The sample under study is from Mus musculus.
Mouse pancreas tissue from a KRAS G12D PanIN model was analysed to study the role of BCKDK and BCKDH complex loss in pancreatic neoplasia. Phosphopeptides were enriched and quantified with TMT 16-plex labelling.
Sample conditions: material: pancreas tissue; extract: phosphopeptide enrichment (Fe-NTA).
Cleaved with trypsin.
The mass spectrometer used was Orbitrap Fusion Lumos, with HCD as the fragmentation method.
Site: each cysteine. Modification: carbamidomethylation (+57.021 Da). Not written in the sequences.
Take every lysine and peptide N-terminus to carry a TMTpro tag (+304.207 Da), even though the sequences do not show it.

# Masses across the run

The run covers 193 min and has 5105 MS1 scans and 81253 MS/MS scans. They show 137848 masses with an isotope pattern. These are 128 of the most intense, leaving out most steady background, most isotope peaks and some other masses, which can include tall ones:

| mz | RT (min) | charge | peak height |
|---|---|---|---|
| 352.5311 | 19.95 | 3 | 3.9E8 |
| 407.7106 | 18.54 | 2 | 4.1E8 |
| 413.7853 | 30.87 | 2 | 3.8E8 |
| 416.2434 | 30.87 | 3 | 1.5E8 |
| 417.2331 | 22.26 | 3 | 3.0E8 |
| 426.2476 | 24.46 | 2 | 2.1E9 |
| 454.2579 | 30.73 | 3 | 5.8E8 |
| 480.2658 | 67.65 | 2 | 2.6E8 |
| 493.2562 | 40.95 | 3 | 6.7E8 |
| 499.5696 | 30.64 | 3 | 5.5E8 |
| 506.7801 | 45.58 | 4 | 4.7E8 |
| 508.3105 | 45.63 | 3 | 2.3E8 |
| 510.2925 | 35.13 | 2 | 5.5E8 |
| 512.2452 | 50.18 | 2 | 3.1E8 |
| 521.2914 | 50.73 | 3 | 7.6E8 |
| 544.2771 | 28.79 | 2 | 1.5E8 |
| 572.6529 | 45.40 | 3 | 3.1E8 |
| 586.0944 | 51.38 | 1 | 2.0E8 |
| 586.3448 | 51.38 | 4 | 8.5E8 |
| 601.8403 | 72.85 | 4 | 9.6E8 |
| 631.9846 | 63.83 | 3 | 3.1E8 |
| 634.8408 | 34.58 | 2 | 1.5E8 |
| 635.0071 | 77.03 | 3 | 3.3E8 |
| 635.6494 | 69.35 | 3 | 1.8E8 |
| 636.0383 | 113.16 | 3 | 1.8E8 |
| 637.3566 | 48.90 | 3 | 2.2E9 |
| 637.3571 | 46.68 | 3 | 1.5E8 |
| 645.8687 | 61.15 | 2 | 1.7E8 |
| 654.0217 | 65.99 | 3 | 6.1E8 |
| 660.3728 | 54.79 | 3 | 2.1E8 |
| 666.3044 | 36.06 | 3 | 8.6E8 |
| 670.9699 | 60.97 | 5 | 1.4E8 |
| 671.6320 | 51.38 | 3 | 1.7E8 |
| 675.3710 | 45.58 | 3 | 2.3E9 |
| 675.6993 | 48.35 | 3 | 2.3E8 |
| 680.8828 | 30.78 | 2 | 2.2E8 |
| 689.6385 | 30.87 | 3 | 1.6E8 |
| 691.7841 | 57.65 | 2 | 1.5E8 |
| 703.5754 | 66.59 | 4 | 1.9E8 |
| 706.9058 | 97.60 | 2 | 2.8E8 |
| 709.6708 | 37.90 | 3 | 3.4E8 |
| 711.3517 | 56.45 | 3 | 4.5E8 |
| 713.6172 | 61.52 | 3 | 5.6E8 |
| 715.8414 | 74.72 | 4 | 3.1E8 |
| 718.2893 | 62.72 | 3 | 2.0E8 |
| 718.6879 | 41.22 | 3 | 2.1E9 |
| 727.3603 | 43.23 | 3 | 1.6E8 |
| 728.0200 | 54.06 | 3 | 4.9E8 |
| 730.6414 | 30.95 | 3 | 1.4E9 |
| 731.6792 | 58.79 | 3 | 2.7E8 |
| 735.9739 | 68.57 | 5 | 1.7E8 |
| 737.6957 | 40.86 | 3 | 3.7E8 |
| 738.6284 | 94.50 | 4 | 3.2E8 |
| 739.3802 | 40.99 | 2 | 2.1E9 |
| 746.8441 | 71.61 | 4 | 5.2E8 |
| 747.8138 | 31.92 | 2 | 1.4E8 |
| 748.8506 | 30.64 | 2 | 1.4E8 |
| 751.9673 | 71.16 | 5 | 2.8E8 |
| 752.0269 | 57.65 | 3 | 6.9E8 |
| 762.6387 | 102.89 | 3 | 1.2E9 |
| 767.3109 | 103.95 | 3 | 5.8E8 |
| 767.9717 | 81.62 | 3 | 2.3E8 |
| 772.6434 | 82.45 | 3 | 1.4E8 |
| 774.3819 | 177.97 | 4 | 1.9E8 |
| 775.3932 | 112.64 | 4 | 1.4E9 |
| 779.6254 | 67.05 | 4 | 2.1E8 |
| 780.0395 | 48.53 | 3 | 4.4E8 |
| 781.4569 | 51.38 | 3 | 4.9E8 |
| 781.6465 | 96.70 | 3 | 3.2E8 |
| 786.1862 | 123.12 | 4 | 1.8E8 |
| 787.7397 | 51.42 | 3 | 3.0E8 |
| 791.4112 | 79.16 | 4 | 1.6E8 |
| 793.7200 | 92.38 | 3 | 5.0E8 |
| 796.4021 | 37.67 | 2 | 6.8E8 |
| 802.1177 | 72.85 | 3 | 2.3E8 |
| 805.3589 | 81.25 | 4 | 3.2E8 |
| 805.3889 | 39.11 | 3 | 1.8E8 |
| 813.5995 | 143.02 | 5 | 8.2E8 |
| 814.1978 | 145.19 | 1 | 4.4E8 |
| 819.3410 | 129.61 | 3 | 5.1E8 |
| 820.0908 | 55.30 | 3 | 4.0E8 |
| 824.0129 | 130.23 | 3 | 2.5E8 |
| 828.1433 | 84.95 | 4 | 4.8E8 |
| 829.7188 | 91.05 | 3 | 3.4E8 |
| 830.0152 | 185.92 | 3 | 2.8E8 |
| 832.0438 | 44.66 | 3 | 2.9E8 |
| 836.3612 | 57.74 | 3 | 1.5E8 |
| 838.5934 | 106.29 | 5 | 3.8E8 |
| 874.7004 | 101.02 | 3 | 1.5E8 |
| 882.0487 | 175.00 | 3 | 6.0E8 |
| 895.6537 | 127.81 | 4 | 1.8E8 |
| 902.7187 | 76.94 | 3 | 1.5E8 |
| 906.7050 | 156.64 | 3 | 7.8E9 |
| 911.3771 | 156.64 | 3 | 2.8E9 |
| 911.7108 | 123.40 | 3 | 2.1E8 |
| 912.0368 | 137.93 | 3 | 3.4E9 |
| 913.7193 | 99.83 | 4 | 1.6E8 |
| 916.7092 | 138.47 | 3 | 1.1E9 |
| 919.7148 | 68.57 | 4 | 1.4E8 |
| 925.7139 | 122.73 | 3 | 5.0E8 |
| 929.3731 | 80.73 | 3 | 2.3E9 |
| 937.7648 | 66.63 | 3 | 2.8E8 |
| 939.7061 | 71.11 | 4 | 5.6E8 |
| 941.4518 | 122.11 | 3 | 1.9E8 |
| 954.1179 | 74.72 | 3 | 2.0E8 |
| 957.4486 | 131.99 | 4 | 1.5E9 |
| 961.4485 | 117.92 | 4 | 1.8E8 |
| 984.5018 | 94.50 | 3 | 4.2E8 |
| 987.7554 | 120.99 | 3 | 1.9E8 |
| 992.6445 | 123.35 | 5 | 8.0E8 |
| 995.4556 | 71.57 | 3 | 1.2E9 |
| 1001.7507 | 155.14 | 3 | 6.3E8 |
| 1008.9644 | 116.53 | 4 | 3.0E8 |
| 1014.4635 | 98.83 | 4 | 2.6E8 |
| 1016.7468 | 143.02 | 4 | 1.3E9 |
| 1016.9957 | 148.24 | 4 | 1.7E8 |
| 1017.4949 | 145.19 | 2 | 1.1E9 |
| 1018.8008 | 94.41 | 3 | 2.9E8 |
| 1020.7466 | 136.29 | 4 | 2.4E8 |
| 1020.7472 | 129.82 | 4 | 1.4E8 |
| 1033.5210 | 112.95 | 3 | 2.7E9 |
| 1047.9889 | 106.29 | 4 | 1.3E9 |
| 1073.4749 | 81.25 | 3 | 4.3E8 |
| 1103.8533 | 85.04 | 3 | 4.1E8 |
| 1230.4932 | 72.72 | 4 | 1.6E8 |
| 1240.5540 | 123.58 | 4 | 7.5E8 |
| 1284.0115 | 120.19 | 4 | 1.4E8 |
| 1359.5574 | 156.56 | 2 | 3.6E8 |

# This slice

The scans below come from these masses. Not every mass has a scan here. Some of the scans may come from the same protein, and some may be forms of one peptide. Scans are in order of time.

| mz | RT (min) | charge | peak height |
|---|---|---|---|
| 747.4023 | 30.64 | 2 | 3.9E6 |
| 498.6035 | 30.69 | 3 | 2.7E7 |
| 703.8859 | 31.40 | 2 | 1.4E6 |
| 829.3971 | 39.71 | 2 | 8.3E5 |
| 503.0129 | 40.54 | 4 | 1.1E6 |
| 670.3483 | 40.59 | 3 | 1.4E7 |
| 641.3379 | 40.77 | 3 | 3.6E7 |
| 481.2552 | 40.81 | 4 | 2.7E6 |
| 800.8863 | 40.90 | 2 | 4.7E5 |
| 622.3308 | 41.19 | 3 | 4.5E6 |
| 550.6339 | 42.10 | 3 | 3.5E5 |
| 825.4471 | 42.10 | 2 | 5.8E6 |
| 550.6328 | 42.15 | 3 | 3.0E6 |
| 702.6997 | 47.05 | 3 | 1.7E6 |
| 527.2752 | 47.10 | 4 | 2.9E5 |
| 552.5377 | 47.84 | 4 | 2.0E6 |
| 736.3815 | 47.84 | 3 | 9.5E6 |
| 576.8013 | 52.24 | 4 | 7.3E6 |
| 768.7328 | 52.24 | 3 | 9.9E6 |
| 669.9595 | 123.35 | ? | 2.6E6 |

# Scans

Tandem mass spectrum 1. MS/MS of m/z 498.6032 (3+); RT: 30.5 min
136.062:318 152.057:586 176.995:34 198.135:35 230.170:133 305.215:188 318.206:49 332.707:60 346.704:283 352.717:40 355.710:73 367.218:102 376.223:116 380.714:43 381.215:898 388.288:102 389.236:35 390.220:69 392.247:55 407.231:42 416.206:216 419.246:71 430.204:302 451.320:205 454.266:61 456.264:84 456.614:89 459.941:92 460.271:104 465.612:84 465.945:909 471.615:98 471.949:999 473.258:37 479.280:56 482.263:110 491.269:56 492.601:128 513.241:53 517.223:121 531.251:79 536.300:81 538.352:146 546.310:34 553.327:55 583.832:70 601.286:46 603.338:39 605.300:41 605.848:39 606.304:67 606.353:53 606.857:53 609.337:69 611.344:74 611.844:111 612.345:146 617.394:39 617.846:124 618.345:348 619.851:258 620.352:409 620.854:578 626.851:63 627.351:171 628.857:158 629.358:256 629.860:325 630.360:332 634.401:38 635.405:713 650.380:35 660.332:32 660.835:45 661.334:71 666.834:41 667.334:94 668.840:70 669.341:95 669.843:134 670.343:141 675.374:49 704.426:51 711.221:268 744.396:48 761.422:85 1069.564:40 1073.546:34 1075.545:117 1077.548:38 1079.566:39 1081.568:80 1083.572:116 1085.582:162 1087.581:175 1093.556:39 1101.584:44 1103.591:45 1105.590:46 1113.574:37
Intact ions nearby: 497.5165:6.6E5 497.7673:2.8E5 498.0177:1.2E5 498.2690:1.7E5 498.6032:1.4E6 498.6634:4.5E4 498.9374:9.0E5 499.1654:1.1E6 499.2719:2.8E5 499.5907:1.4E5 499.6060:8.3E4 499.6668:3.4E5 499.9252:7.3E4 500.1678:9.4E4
Proposed sequence: SSGRS[Phospho]PSK
Certainty: 99%
From: Protein transport protein Sec61 subunit beta (Sec61b, Q9CQS8)
Peak identities: 465.945: parent-98^3; 381.215: b5-98^2; 635.405: y3; 430.204: b5^2; 346.704: b4^2; 451.320: y1; 305.215: tag ion; 538.352: y2; 492.601: parent-18^3; 761.422: b5-98; 536.300: b3; 479.280: b2; 392.247: b1; 513.241: b7-18^2; 704.426: y4-98; 318.206: y3^2; 675.374: b4-17; 352.717: y4-98^2; 617.394: y3-18; 473.258: b7-98^2

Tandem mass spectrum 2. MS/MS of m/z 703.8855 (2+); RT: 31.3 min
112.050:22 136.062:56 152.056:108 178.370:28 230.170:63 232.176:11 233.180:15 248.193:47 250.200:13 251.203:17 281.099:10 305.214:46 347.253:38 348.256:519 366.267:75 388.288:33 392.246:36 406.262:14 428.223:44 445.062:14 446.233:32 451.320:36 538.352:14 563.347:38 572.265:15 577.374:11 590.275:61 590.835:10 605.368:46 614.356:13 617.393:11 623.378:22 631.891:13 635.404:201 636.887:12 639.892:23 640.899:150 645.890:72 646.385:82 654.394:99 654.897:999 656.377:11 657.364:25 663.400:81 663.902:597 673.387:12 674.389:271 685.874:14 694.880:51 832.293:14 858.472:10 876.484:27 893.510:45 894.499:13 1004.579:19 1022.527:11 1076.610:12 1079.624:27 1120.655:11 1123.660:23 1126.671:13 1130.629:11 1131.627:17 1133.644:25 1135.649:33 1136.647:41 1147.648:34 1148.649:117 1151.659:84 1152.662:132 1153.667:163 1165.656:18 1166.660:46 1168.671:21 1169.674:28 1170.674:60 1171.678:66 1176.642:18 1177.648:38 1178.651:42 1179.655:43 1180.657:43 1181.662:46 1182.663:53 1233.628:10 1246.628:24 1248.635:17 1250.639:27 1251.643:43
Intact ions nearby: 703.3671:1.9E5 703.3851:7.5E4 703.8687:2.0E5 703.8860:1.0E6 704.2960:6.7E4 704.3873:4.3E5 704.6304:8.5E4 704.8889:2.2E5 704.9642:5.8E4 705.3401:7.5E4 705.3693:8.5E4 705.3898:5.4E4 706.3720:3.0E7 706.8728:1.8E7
Proposed sequence: SGRS[Phospho]PSK
Certainty: 45%
From: Protein transport protein Sec61 subunit beta (Sec61b, Q9CQS8), if the peptide is right
Peak identities: 654.897: parent-98^2; 674.389: b4-98; 635.404: y3; 694.880: parent-18^2; 305.214: tag ion; 605.368: b3; 392.246: b1; 451.320: y1; 538.352: y2; 577.374: a3; 617.393: y3-18; 858.472: b6-98

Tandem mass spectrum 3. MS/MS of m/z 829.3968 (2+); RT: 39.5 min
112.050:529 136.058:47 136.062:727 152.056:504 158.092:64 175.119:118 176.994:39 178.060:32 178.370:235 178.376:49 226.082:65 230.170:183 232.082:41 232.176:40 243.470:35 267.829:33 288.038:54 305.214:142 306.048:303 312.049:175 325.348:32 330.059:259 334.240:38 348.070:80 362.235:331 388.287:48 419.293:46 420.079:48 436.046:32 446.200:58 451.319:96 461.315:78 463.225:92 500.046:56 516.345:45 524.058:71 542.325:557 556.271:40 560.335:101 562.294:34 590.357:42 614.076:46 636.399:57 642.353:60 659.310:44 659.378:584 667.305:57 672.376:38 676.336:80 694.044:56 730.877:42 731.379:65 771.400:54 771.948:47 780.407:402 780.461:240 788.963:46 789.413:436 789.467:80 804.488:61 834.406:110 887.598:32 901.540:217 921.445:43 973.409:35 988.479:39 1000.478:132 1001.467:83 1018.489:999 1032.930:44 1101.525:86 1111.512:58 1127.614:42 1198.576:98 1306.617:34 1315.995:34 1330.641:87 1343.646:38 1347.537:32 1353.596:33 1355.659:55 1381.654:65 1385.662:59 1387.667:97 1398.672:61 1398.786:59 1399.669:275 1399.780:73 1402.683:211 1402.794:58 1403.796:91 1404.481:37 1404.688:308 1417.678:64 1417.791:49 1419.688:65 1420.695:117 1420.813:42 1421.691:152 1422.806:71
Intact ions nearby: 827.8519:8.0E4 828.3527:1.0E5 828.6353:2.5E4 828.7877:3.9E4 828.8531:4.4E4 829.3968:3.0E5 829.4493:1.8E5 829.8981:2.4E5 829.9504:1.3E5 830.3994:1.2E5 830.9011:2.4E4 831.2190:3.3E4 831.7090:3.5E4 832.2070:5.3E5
Proposed sequence: GPT[Phospho]PSGTNVGSSGR
Certainty: 99%
From: Protein transport protein Sec61 subunit beta (Sec61b, Q9CQS8)
Peak identities: 1018.489: y11; 542.325: b3-98; 780.407: parent-98^2; 362.235: b1; 305.214: tag ion; 1000.478: y11-18; 175.119: y1; 834.406: y9; 1198.576: y13-98; 463.225: y5; 1101.525: y12-98; 1001.467: y11-17; 676.336: y7; 158.092: y1-17; 446.200: y5-17; 659.310: y7-17; 921.445: y10; 556.271: internal PSGTNV; 334.240: a1; 562.294: y6

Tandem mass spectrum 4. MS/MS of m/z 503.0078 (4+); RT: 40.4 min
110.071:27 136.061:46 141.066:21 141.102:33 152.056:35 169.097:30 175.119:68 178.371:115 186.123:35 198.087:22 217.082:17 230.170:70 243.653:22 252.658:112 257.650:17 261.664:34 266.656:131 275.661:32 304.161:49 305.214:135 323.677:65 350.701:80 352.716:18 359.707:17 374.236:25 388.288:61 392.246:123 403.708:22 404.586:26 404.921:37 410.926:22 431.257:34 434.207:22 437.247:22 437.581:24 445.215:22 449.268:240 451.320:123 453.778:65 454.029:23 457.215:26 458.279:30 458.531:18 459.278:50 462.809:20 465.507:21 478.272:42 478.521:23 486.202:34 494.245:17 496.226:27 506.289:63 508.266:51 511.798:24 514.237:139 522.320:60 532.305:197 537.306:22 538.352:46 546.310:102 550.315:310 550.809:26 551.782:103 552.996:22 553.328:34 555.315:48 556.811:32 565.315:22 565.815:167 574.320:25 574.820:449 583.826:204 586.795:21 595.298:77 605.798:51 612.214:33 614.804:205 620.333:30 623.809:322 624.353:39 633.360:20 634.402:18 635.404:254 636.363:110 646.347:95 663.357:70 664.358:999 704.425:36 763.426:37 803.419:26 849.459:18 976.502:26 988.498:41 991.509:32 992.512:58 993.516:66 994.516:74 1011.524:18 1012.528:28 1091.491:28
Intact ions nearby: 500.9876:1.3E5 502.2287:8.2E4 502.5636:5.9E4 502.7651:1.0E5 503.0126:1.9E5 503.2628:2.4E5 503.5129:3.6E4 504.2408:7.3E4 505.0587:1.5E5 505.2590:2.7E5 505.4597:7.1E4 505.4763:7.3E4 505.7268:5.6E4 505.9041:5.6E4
Compared with scan 1, the neutral mass is about 515.21 Da heavier. Recurring here: that scan's b1, y1, y2 and y3. Shifted by that mass: scan 1's b2 to 994.516 (b8 here).
Proposed sequence: SGTNVGSSGRS[Phospho]PSK
Certainty: 90%
From: Protein transport protein Sec61 subunit beta (Sec61b, Q9CQS8)
Peak identities: 664.358: b4; 574.820: y9-98^2; 623.809: y9^2; 550.315: b3; 635.404: y3; 449.268: b2; 614.804: y9-18^2; 532.305: b3-18; 305.214: tag ion; 392.246: b1; 451.320: y1; 636.363: a4; 551.782: y7^2; 546.310: y8-98^2; 646.347: b4-18; 595.298: y8^2; 994.516: b8; 522.320: a3; 508.266: y6^2; 459.278: y6-98^2; 538.352: y2; 624.353: y10-98^2; 763.426: b5; 704.425: y4-98; 431.257: b2-18; 976.502: b8-18; 803.419: b6-17; 478.521: parent-98^4; 352.716: y4-98^2

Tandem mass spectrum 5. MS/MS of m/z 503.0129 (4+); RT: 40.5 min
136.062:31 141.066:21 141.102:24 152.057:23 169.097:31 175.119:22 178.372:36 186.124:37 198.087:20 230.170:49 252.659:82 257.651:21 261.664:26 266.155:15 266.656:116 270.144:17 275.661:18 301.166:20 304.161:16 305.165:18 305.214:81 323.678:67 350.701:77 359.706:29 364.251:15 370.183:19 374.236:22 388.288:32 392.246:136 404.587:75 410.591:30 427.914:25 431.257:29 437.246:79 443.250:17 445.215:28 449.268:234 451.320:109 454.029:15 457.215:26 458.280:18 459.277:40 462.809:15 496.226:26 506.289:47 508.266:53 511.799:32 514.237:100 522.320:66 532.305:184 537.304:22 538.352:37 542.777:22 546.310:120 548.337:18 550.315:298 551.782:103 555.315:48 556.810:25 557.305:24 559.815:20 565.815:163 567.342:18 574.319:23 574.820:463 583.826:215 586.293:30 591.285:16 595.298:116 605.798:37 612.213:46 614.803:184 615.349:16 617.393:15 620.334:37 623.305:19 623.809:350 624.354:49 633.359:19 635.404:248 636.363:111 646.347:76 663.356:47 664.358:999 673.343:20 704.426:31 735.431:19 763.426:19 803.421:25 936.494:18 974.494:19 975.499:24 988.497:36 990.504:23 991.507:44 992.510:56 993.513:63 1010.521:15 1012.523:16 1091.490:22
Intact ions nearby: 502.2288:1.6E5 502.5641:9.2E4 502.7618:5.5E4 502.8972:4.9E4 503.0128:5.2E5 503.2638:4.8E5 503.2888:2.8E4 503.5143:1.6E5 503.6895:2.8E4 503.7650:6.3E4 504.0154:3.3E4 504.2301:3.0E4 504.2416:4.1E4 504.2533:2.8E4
Same precursor as scan 4 and at about the same time. Shared peaks include that scan's b5, y1, y2, y3, y6^2, y7^2, y8^2 and y9^2.
Proposed sequence: SGTNVGSSGRS[Phospho]PSK
Certainty: 98%
From: Protein transport protein Sec61 subunit beta (Sec61b, Q9CQS8)
Peak identities: 664.358: b4; 574.820: y9-98^2; 623.809: y9^2; 550.315: b3; 635.404: y3; 449.268: b2; 614.803: y9-18^2; 532.305: b3-18; 392.246: b1; 546.310: y8-98^2; 595.298: y8^2; 636.363: a4; 451.320: y1; 551.782: y7^2; 305.214: tag ion; 646.347: b4-18; 522.320: a3; 508.266: y6^2; 624.354: y10-98^2; 459.277: y6-98^2; 538.352: y2; 704.426: y4-98; 586.293: y8-18^2; 431.257: b2-18; 803.421: b6-17; 542.777: y7-18^2; 673.343: y10^2; 735.431: a5; 763.426: b5; 617.393: y3-18; 364.251: a1

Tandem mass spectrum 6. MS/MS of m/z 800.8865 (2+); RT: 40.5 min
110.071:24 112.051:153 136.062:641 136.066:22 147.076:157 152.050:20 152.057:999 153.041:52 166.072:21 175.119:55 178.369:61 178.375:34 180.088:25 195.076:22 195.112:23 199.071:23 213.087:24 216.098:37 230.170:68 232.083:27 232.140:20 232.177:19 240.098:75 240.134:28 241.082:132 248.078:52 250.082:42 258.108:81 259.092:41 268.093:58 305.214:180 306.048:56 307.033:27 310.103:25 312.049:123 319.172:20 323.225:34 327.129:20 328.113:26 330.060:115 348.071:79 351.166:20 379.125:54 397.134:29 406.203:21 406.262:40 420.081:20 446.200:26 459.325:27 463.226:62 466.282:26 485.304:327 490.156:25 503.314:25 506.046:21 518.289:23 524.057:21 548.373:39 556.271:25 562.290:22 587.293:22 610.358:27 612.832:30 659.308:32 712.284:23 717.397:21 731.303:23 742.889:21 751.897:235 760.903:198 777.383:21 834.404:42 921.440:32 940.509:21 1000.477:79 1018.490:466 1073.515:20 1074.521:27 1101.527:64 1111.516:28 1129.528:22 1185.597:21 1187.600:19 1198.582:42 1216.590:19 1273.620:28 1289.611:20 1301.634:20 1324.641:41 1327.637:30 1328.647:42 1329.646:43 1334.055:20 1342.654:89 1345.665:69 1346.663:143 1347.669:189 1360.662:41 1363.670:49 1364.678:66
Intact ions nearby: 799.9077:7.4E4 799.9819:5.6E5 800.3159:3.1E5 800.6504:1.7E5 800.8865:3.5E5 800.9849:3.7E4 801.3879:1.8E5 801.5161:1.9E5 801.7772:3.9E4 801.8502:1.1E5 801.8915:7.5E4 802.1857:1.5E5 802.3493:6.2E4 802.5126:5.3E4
Relative to scan 3, this peptide measures about 57.02 Da lighter. Recurring here: that scan's y1, y5, y6, y9, y10 and y11.
Proposed sequence: PT[Phospho]PSGTNVGSSGR
Certainty: 99%
From: Protein transport protein Sec61 subunit beta (Sec61b, Q9CQS8)
Peak identities: 1018.490: y11; 485.304: b2-98; 751.897: parent-98^2; 305.214: tag ion; 1000.477: y11-18; 1101.527: y12-98; 463.226: y5; 175.119: y1; 834.404: y9; 921.440: y10; 659.308: y7-17; 446.200: y5-17; 556.271: internal PSGTNV; 562.290: y6; 777.383: y8; 406.203: y4; 232.140: y2; 319.172: y3

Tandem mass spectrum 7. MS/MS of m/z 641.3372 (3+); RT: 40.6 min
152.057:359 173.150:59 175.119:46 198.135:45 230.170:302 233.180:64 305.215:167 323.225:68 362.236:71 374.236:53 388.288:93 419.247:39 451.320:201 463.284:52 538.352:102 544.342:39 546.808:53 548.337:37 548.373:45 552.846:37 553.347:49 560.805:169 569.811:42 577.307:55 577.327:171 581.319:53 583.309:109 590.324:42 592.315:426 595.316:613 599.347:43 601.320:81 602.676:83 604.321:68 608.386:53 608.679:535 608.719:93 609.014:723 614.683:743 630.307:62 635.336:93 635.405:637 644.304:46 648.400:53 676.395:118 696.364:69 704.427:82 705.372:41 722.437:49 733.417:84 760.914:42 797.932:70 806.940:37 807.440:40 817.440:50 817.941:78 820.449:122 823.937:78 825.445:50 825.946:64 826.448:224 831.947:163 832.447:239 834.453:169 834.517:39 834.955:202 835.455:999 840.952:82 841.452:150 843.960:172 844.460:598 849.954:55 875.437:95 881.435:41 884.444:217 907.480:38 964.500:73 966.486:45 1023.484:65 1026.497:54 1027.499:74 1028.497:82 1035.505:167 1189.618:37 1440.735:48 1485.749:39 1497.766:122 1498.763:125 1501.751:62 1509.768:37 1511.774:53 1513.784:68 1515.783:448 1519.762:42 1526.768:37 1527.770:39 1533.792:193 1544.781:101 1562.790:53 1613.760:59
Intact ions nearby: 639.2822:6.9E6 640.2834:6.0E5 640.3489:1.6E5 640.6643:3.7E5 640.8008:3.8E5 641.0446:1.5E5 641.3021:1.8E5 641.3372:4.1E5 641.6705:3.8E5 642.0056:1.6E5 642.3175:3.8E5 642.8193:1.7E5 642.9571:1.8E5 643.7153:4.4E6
Against scan 4, this peptide measures about 87.01 Da lighter. Recurring here: that scan's y1, y2 and y3.
Proposed sequence: GTNVGSSGRS[Phospho]PSK
Certainty: 99%
From: Protein transport protein Sec61 subunit beta (Sec61b, Q9CQS8)
Peak identities: 609.014: parent-98^3 isotope; 635.405: y3; 595.316: b10-98^2; 608.679: parent-98^3; 451.320: y1; 577.327: b3; 560.805: b9^2; 305.215: tag ion; 820.449: b6; 676.395: b4; 538.352: y2; 635.336: parent-18^3; 733.417: b5; 704.427: y4-98; 964.500: b8; 362.236: b1; 648.400: a4; 463.284: b2; 644.304: b10^2; 907.480: b7; 1189.618: b10-98

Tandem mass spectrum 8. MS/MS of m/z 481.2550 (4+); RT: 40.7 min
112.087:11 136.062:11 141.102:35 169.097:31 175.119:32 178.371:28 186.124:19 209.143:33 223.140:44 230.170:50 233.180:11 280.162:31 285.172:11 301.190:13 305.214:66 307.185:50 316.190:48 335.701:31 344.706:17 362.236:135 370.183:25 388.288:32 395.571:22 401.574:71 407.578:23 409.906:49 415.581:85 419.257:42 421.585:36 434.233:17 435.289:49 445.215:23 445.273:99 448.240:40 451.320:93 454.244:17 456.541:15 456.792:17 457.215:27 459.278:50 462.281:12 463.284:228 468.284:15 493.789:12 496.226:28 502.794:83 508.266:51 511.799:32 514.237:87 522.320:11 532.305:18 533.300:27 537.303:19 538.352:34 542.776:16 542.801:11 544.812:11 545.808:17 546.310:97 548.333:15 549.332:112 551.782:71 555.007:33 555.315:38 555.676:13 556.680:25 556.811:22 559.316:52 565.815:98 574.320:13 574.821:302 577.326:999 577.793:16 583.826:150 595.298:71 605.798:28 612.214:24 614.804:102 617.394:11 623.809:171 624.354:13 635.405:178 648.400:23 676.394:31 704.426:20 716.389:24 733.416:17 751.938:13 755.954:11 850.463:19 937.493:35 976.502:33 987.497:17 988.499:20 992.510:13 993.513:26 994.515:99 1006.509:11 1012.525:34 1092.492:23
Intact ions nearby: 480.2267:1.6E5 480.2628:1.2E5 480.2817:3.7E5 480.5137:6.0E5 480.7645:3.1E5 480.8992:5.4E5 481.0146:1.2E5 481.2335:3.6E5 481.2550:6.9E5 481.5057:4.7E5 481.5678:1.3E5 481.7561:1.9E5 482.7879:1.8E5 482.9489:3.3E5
Same neutral mass as scan 7, in a different charge state and at about the same time. Recurring here: scan 7's b1, b2, b3, b4, b5, y1, y2 and y3.
Proposed sequence: GTNVGSSGRS[Phospho]PSK
Certainty: 98%
From: Protein transport protein Sec61 subunit beta (Sec61b, Q9CQS8)
Peak identities: 577.326: b3; 574.821: y9-98^2; 463.284: b2; 635.405: y3; 623.809: y9^2; 362.236: b1; 549.332: a3; 614.804: y9-18^2; 445.273: b2-18; 546.310: y8-98^2; 451.320: y1; 502.794: y7-98^2; 595.298: y8^2; 551.782: y7^2; 305.214: tag ion; 559.316: b3-18; 508.266: y6^2; 459.278: y6-98^2; 435.289: a2; 538.352: y2; 676.394: b4; 716.389: b5-17; 648.400: a4; 704.426: y4-98; 733.416: b5; 542.776: y7-18^2; 624.354: y10-98^2; 617.394: y3-18; 112.087: immonium R-17

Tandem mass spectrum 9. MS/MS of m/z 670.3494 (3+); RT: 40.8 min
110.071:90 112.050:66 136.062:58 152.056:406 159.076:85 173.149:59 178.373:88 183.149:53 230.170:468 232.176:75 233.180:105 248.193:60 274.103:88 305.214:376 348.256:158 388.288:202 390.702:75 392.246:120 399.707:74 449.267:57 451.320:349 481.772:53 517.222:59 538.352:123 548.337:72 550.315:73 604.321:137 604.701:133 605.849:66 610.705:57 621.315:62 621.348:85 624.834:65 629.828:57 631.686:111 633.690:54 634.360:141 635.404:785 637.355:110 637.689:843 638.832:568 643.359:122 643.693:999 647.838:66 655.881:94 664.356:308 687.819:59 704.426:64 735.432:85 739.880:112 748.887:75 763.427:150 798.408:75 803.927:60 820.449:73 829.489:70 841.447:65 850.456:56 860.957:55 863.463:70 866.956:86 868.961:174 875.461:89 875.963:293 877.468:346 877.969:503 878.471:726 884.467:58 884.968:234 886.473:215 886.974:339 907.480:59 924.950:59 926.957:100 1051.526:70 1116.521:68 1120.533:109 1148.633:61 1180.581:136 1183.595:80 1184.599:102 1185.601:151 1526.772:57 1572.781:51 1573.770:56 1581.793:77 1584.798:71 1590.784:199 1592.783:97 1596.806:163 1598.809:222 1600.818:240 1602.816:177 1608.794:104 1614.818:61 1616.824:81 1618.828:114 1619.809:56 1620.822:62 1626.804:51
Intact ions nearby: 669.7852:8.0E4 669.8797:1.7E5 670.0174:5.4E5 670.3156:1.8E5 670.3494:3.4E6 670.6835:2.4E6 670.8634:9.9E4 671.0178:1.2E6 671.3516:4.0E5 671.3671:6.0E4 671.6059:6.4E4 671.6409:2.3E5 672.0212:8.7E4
The same neutral mass as scan 5, at another charge and at about the same time. The peaks in common include that scan's b1, b2, b3, b4, b5, y1, y2 and y3.
Proposed sequence: SGTNVGSSGRS[Phospho]PSK
Certainty: 99%
From: Protein transport protein Sec61 subunit beta (Sec61b, Q9CQS8)
Peak identities: 637.689: parent-98^3; 635.404: y3; 638.832: b11-98^2; 305.214: tag ion; 451.320: y1; 664.356: b4; 763.427: b5; 604.321: b10^2; 538.352: y2; 392.246: b1; 735.432: a5; 820.449: b6; 550.315: b3; 1051.526: b9; 704.426: y4-98; 1148.633: y9-98; 907.480: b7; 687.819: b11^2; 449.267: b2

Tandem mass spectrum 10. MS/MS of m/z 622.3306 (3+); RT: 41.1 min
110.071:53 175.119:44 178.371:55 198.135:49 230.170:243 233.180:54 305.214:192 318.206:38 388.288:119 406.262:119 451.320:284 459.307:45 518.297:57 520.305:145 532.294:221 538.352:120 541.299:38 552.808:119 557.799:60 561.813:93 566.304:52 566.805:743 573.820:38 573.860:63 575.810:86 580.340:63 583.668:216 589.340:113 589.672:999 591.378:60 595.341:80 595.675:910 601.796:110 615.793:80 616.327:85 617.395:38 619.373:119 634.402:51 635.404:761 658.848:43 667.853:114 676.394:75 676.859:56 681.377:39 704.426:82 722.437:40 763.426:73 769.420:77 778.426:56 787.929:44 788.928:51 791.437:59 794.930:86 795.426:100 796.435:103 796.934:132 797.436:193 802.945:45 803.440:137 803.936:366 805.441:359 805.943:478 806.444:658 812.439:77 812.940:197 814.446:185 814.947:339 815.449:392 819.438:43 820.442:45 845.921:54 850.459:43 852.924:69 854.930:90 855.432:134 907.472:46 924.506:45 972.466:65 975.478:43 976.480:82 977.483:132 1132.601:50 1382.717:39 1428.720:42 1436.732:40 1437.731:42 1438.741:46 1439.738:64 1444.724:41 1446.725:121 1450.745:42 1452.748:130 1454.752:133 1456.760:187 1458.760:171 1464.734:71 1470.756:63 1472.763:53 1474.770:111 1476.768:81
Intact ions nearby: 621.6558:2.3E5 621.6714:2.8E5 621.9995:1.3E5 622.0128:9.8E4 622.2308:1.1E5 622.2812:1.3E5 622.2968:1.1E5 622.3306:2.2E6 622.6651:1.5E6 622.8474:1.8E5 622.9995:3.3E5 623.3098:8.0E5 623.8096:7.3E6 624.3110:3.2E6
Against scan 7, this peptide measures about 57.02 Da lighter. Shared peaks include that scan's y1, y2 and y3. Moved by the same mass: that scan's b2 to 406.262 (b1 here), b3 to 520.305 (b2 here), b4 to 619.373 (b3 here), b5 to 676.394 (b4 here), b6 to 763.426 (b5 here).
Proposed sequence: TNVGSSGRS[Phospho]PSK
Certainty: 99%
From: Protein transport protein Sec61 subunit beta (Sec61b, Q9CQS8)
Peak identities: 589.672: parent-98^3; 635.404: y3; 566.805: b9-98^2; 451.320: y1; 532.294: b8^2; 305.214: tag ion; 520.305: b2; 538.352: y2; 619.373: b3; 406.262: b1; 616.327: parent-18^3; 704.426: y4-98; 615.793: b9^2; 676.394: b4; 763.426: b5; 591.378: a3; 1132.601: b9-98; 907.472: b7; 850.459: b6; 658.848: b11-98^2; 681.377: y11-98^2; 318.206: y3^2; 617.395: y3-18

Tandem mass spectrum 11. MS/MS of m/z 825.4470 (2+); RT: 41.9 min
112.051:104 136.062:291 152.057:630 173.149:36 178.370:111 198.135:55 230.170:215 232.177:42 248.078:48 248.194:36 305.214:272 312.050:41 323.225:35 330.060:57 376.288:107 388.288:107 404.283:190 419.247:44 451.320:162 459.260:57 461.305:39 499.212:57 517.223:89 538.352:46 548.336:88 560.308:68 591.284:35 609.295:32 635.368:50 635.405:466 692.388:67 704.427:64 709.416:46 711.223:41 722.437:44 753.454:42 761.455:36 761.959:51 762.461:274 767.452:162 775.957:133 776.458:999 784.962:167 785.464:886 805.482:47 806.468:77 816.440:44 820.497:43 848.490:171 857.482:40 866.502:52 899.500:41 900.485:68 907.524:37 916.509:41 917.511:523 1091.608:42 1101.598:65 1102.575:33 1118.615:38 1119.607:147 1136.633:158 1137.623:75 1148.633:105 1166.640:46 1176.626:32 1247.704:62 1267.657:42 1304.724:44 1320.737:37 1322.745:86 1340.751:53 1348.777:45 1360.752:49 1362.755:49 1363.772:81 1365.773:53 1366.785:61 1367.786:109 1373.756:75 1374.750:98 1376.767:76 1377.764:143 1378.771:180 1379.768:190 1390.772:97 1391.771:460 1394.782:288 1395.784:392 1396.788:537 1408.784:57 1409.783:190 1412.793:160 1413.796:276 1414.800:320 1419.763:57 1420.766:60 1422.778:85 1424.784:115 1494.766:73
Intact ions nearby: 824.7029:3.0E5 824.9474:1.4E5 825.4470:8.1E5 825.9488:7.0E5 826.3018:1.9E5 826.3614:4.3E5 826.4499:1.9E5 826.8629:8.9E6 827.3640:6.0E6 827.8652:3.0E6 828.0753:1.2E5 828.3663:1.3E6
Relative to scan 1, the neutral mass is about 156.09 Da heavier. The peaks in common include that scan's y1, y2 and y3. Shifted by that mass: scan 1's b1 to 548.336 (b3 here), b2 to 635.368 (b4 here), b3 to 692.388 (b5 here).
Proposed sequence: VGSSGRS[Phospho]PSK
Certainty: 99%
From: Protein transport protein Sec61 subunit beta (Sec61b, Q9CQS8)
Peak identities: 776.458: parent-98^2; 917.511: b7-98; 635.405: y3; 305.214: tag ion; 404.283: b1; 848.490: b6; 451.320: y1; 376.288: a1; 1148.633: y9-98; 548.336: b3; 692.388: b5; 1101.598: b9-98; 704.427: y4-98; 459.260: b7-98^2; 635.368: b4; 538.352: y2; 816.440: parent-18^2; 820.497: a6; 1091.608: y8-98; 461.305: b2; 591.284: b9-18^2

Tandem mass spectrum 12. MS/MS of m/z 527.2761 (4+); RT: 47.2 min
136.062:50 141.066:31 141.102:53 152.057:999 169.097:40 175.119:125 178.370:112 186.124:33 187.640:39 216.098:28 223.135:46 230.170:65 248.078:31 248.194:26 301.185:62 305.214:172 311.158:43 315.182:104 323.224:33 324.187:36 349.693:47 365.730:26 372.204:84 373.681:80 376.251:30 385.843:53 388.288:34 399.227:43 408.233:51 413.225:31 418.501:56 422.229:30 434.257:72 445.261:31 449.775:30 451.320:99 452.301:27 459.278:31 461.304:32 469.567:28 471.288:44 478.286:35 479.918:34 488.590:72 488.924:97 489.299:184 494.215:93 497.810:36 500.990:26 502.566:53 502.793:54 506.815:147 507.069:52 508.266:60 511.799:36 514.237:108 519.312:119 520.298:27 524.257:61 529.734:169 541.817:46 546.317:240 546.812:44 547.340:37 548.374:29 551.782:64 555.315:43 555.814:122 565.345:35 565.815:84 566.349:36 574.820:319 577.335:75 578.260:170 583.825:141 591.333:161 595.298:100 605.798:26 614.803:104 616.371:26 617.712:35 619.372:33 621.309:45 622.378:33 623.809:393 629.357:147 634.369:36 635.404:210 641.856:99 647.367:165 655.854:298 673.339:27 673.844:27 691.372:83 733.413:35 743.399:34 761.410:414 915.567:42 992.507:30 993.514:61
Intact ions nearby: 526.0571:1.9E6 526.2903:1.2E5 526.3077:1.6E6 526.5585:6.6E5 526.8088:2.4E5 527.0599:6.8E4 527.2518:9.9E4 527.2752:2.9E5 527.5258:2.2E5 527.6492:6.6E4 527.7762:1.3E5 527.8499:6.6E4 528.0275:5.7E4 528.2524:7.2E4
Compared with scan 9, the neutral mass is about 97.05 Da heavier. The peaks in common include scan 9's y1 and y3. Shifted by that mass: that scan's b1 to 489.299 (b2 here), b2 to 546.317 (b3 here), b3 to 647.367 (b4 here), b4 to 761.410 (b5 here).
Proposed sequence: PSGTNVGSSGRS[Phospho]PSK
Certainty: 98%
From: Protein transport protein Sec61 subunit beta (Sec61b, Q9CQS8)
Peak identities: 761.410: b5; 623.809: y9^2; 574.820: y9-98^2; 546.317: b3; 635.404: y3; 489.299: b2; 305.214: tag ion; 647.367: b4; 629.357: b4-18; 614.803: y9-18^2; 595.298: y8^2; 451.320: y1; 551.782: y7^2; 508.266: y6^2; 502.793: y7-98^2; 471.288: b2-18; 733.413: a5; 743.399: b5-18; 619.372: a4; 461.304: a2; 459.278: y6-98^2; 673.844: y10^2 isotope; 673.339: y10^2

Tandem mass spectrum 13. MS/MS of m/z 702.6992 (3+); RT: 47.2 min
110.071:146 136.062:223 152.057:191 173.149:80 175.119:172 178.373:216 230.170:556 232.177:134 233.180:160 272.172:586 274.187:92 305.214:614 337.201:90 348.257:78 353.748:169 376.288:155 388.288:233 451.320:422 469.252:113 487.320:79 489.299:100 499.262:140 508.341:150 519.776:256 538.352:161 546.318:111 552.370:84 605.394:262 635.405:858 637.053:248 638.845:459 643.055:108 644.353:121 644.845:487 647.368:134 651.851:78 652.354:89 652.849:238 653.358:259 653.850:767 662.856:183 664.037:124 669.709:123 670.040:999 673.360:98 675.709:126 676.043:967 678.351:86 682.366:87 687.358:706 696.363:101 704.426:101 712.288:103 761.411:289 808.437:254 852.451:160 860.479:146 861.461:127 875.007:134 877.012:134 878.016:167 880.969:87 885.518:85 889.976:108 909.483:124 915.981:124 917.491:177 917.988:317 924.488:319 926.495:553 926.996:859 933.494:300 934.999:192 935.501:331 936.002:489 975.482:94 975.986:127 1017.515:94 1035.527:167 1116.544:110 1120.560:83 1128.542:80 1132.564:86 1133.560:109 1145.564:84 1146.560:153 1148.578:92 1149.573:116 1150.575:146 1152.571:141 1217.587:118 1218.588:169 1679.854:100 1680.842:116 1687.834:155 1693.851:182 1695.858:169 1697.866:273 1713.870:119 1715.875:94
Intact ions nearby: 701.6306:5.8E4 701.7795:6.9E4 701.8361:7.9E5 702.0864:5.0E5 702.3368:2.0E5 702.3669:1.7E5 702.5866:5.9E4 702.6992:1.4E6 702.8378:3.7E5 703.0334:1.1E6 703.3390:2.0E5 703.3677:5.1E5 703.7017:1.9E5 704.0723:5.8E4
The same neutral mass as scan 12, at another charge and at about the same time. Recurring here: that scan's b2, b3, b4, b5, y1 and y3.
Proposed sequence: PSGTNVGSSGRS[Phospho]PSK
Certainty: 99%
From: Protein transport protein Sec61 subunit beta (Sec61b, Q9CQS8)
Peak identities: 670.040: parent-98^3; 635.405: y3; 687.358: b12-98^2; 305.214: tag ion; 451.320: y1; 761.411: b5; 652.849: b11^2; 538.352: y2; 860.479: b6; 1150.575: b10 2nd isotope; 499.262: y6-18^2; 647.368: b4; 1149.573: b10 isotope; 546.318: b3; 704.426: y4-98; 489.299: b2; 1148.578: b10

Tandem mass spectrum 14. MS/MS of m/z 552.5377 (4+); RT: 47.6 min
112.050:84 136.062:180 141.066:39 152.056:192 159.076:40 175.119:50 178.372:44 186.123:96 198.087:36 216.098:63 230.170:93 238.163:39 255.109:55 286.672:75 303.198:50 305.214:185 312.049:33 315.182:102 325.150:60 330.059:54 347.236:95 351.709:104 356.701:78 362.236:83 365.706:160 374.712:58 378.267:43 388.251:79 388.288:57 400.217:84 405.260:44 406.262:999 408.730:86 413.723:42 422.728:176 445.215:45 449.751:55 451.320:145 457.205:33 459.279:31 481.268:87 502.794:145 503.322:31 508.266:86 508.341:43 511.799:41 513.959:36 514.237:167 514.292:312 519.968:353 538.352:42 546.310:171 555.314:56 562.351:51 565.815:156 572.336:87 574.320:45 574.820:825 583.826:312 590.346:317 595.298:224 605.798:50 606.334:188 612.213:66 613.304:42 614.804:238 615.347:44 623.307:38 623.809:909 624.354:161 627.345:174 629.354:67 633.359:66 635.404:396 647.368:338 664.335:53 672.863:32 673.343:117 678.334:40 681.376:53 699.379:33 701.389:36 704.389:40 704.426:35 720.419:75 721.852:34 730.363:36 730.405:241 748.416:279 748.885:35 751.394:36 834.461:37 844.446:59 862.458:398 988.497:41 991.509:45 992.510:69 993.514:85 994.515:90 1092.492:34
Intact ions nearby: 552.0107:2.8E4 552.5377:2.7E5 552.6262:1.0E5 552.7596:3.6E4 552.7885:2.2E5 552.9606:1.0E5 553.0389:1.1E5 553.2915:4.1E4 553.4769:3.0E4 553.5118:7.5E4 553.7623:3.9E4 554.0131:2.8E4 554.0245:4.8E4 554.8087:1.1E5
Compared with scan 13, this peptide measures about 101.05 Da heavier. Recurring here: scan 13's y1, y2 and y3. Moved by the same mass: scan 13's b2 to 590.346 (b3 here), b3 to 647.368 (b4 here), b4 to 748.416 (b5 here), b5 to 862.458 (b6 here).
Proposed sequence: TPSGTNVGSSGRS[Phospho]PSK
Certainty: 98%
From: Protein transport protein Sec61 subunit beta (Sec61b, Q9CQS8)
Peak identities: 406.262: b1; 623.809: y9^2; 574.820: y9-98^2; 862.458: b6; 635.404: y3; 647.368: b4; 590.346: b3; 748.416: b5; 730.405: b5-18; 614.804: y9-18^2; 595.298: y8^2; 305.214: tag ion; 546.310: y8-98^2; 624.354: y10-98^2; 451.320: y1; 502.794: y7-98^2; 673.343: y10^2; 572.336: b3-18; 508.266: y6^2; 720.419: a5; 629.354: b4-18; 216.098: internal TN; 844.446: b6-18; 664.335: y10-18^2; 681.376: y11-98^2; 562.351: a3; 378.267: a1; 538.352: y2; 159.076: internal GT; 141.066: internal GT-18; 834.461: a6; 198.087: internal TN-18; 730.363: y11^2; 704.426: y4-98; 721.852: y11-17^2; 457.205: internal PSGTN; 459.279: y6-98^2

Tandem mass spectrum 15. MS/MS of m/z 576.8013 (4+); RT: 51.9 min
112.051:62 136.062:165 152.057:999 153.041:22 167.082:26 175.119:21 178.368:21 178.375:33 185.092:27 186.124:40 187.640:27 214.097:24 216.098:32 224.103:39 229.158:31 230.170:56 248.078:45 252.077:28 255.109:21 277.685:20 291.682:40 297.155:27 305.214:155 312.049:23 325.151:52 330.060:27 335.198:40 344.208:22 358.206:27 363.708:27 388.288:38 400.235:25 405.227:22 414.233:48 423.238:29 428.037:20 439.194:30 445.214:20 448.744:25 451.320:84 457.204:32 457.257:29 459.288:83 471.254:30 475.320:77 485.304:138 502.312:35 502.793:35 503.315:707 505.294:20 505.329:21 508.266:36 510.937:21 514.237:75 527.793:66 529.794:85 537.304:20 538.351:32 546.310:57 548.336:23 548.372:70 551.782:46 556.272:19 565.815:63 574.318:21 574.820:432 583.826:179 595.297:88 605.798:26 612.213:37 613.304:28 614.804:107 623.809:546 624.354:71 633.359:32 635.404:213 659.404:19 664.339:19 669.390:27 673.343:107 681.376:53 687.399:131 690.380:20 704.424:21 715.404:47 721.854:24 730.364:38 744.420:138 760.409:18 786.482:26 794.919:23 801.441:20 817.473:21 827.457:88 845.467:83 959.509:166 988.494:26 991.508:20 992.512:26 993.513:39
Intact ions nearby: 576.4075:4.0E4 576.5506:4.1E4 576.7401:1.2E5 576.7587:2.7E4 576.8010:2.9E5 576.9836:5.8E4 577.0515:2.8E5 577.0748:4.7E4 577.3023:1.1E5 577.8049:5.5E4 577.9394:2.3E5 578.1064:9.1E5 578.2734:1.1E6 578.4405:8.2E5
Against scan 14, the neutral mass is about 97.05 Da heavier. The peaks in common include scan 14's y1, y2, y3, y6^2, y8^2, y9^2, y10^2 and y11^2. Moved by the same mass: that scan's b1 to 503.315 (b2 here), b3 to 687.399 (b4 here), b4 to 744.420 (b5 here), b5 to 845.467 (b6 here), b6 to 959.509 (b7 here).
Proposed sequence: PTPSGTNVGSSGRS[Phospho]PSK
Certainty: 95%
Alternatives: PTPSGTNVGSS[Phospho]GRSPSK [5%]
From: Protein transport protein Sec61 subunit beta (Sec61b, Q9CQS8)
Peak identities (top candidate): 503.315: b2; 623.809: y9^2; 574.820: y9-98^2; 635.404: y3; 959.509: b7; 305.214: tag ion; 485.304: b2-18; 744.420: b5; 687.399: b4; 673.343: y10^2; 614.804: y9-18^2; 827.457: b6-18; 595.297: y8^2; 451.320: y1; 845.467: b6; 475.320: a2; 624.354: y10-98^2; 546.310: y8-98^2; 681.376: y11-98^2; 551.782: y7^2; 730.364: y11^2; 508.266: y6^2; 502.793: y7-98^2; 216.098: internal TN; 457.204: internal PSGTN; 538.351: y2; 669.390: b4-18; 185.092: internal PS; 167.082: internal PS-18; 721.854: y11-17^2; 704.424: y4-98; 817.473: a6; 659.404: a4; 664.339: y10-18^2; 556.272: internal PSGTNV; 760.409: y13-98^2

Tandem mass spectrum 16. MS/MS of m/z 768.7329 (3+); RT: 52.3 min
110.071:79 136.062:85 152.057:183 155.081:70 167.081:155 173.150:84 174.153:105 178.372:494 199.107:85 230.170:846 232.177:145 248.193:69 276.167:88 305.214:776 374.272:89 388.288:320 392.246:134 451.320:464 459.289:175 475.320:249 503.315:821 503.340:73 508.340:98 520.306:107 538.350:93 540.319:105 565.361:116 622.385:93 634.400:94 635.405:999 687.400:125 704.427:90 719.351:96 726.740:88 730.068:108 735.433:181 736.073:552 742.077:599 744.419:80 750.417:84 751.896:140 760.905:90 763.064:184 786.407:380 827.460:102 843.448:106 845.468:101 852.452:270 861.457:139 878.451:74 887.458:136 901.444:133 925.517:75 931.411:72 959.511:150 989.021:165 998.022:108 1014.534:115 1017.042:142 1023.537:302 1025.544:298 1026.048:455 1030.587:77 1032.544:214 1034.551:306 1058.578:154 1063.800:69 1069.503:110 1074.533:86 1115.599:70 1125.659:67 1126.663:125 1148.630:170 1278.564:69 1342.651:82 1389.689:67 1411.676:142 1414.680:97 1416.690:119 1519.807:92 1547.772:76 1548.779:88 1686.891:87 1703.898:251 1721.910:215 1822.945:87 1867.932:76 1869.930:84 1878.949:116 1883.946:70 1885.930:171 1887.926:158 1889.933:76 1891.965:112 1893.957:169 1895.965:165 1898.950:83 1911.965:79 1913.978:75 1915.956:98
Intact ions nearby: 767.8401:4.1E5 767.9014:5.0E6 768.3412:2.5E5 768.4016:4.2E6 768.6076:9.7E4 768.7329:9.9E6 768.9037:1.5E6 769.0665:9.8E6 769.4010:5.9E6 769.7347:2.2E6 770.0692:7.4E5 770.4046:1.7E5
The same neutral mass as scan 15, in a different charge state and at about the same time. Recurring here: scan 15's b2, b4, b5, b6, b7, y1, y2 and y3.
Proposed sequence: PTPSGTNVGSSGRS[Phospho]PSK
Certainty: 99%
From: Protein transport protein Sec61 subunit beta (Sec61b, Q9CQS8)
Peak identities: 635.405: y3; 503.315: b2; 305.214: tag ion; 736.073: parent-98^3; 451.320: y1; 786.407: b14-98^2; 852.452: y15-98^2; 1703.898: y15-98; 475.320: a2; 1148.630: y9-98; 1058.578: b8; 959.511: b7; 751.896: b13^2; 901.444: y15^2; 687.400: b4; 827.460: b6-18; 845.468: b6; 538.350: y2; 1519.807: y13-98; 704.427: y4-98; 374.272: a1; 744.419: b5; 1030.587: a8; 878.451: b16-98^2; 1115.599: b9

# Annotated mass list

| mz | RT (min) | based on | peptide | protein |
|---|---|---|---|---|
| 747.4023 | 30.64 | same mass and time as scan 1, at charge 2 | SSGRS[Phospho]PSK | Sec61b |
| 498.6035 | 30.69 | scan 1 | SSGRS[Phospho]PSK | Sec61b |
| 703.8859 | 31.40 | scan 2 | SGRS[Phospho]PSK (only a guess) | Sec61b, if the peptide is right |
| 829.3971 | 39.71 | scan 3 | GPT[Phospho]PSGTNVGSSGR | Sec61b |
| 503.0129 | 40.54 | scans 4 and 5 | SGTNVGSSGRS[Phospho]PSK | Sec61b |
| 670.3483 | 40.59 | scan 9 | SGTNVGSSGRS[Phospho]PSK | Sec61b |
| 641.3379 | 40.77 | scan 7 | GTNVGSSGRS[Phospho]PSK | Sec61b |
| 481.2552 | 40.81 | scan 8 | GTNVGSSGRS[Phospho]PSK | Sec61b |
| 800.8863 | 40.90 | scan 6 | PT[Phospho]PSGTNVGSSGR | Sec61b |
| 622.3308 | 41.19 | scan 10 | TNVGSSGRS[Phospho]PSK | Sec61b |
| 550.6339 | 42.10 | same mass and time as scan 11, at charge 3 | VGSSGRS[Phospho]PSK | Sec61b |
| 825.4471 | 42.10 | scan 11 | VGSSGRS[Phospho]PSK | Sec61b |
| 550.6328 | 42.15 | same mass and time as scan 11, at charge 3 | VGSSGRS[Phospho]PSK | Sec61b |
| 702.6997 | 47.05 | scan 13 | PSGTNVGSSGRS[Phospho]PSK | Sec61b |
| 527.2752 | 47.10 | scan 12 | PSGTNVGSSGRS[Phospho]PSK | Sec61b |
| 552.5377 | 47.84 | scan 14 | TPSGTNVGSSGRS[Phospho]PSK | Sec61b |
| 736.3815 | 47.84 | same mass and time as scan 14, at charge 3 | TPSGTNVGSSGRS[Phospho]PSK | Sec61b |
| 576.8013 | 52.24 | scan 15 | PTPSGTNVGSSGRS[Phospho]PSK (site uncertain) | Sec61b |
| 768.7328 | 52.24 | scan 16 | PTPSGTNVGSSGRS[Phospho]PSK | Sec61b |
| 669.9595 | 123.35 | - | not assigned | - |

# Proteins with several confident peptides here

- Scans 1, 3, 4, 5, 6, 7, 8, 9, 10, 11, 12, 13, 14, 15 and 16: 10 peptides of Protein transport protein Sec61 subunit beta (Sec61b, Q9CQS8). These scans cover residues 3-20 of its 96 residues. Scan 2 may belong here too.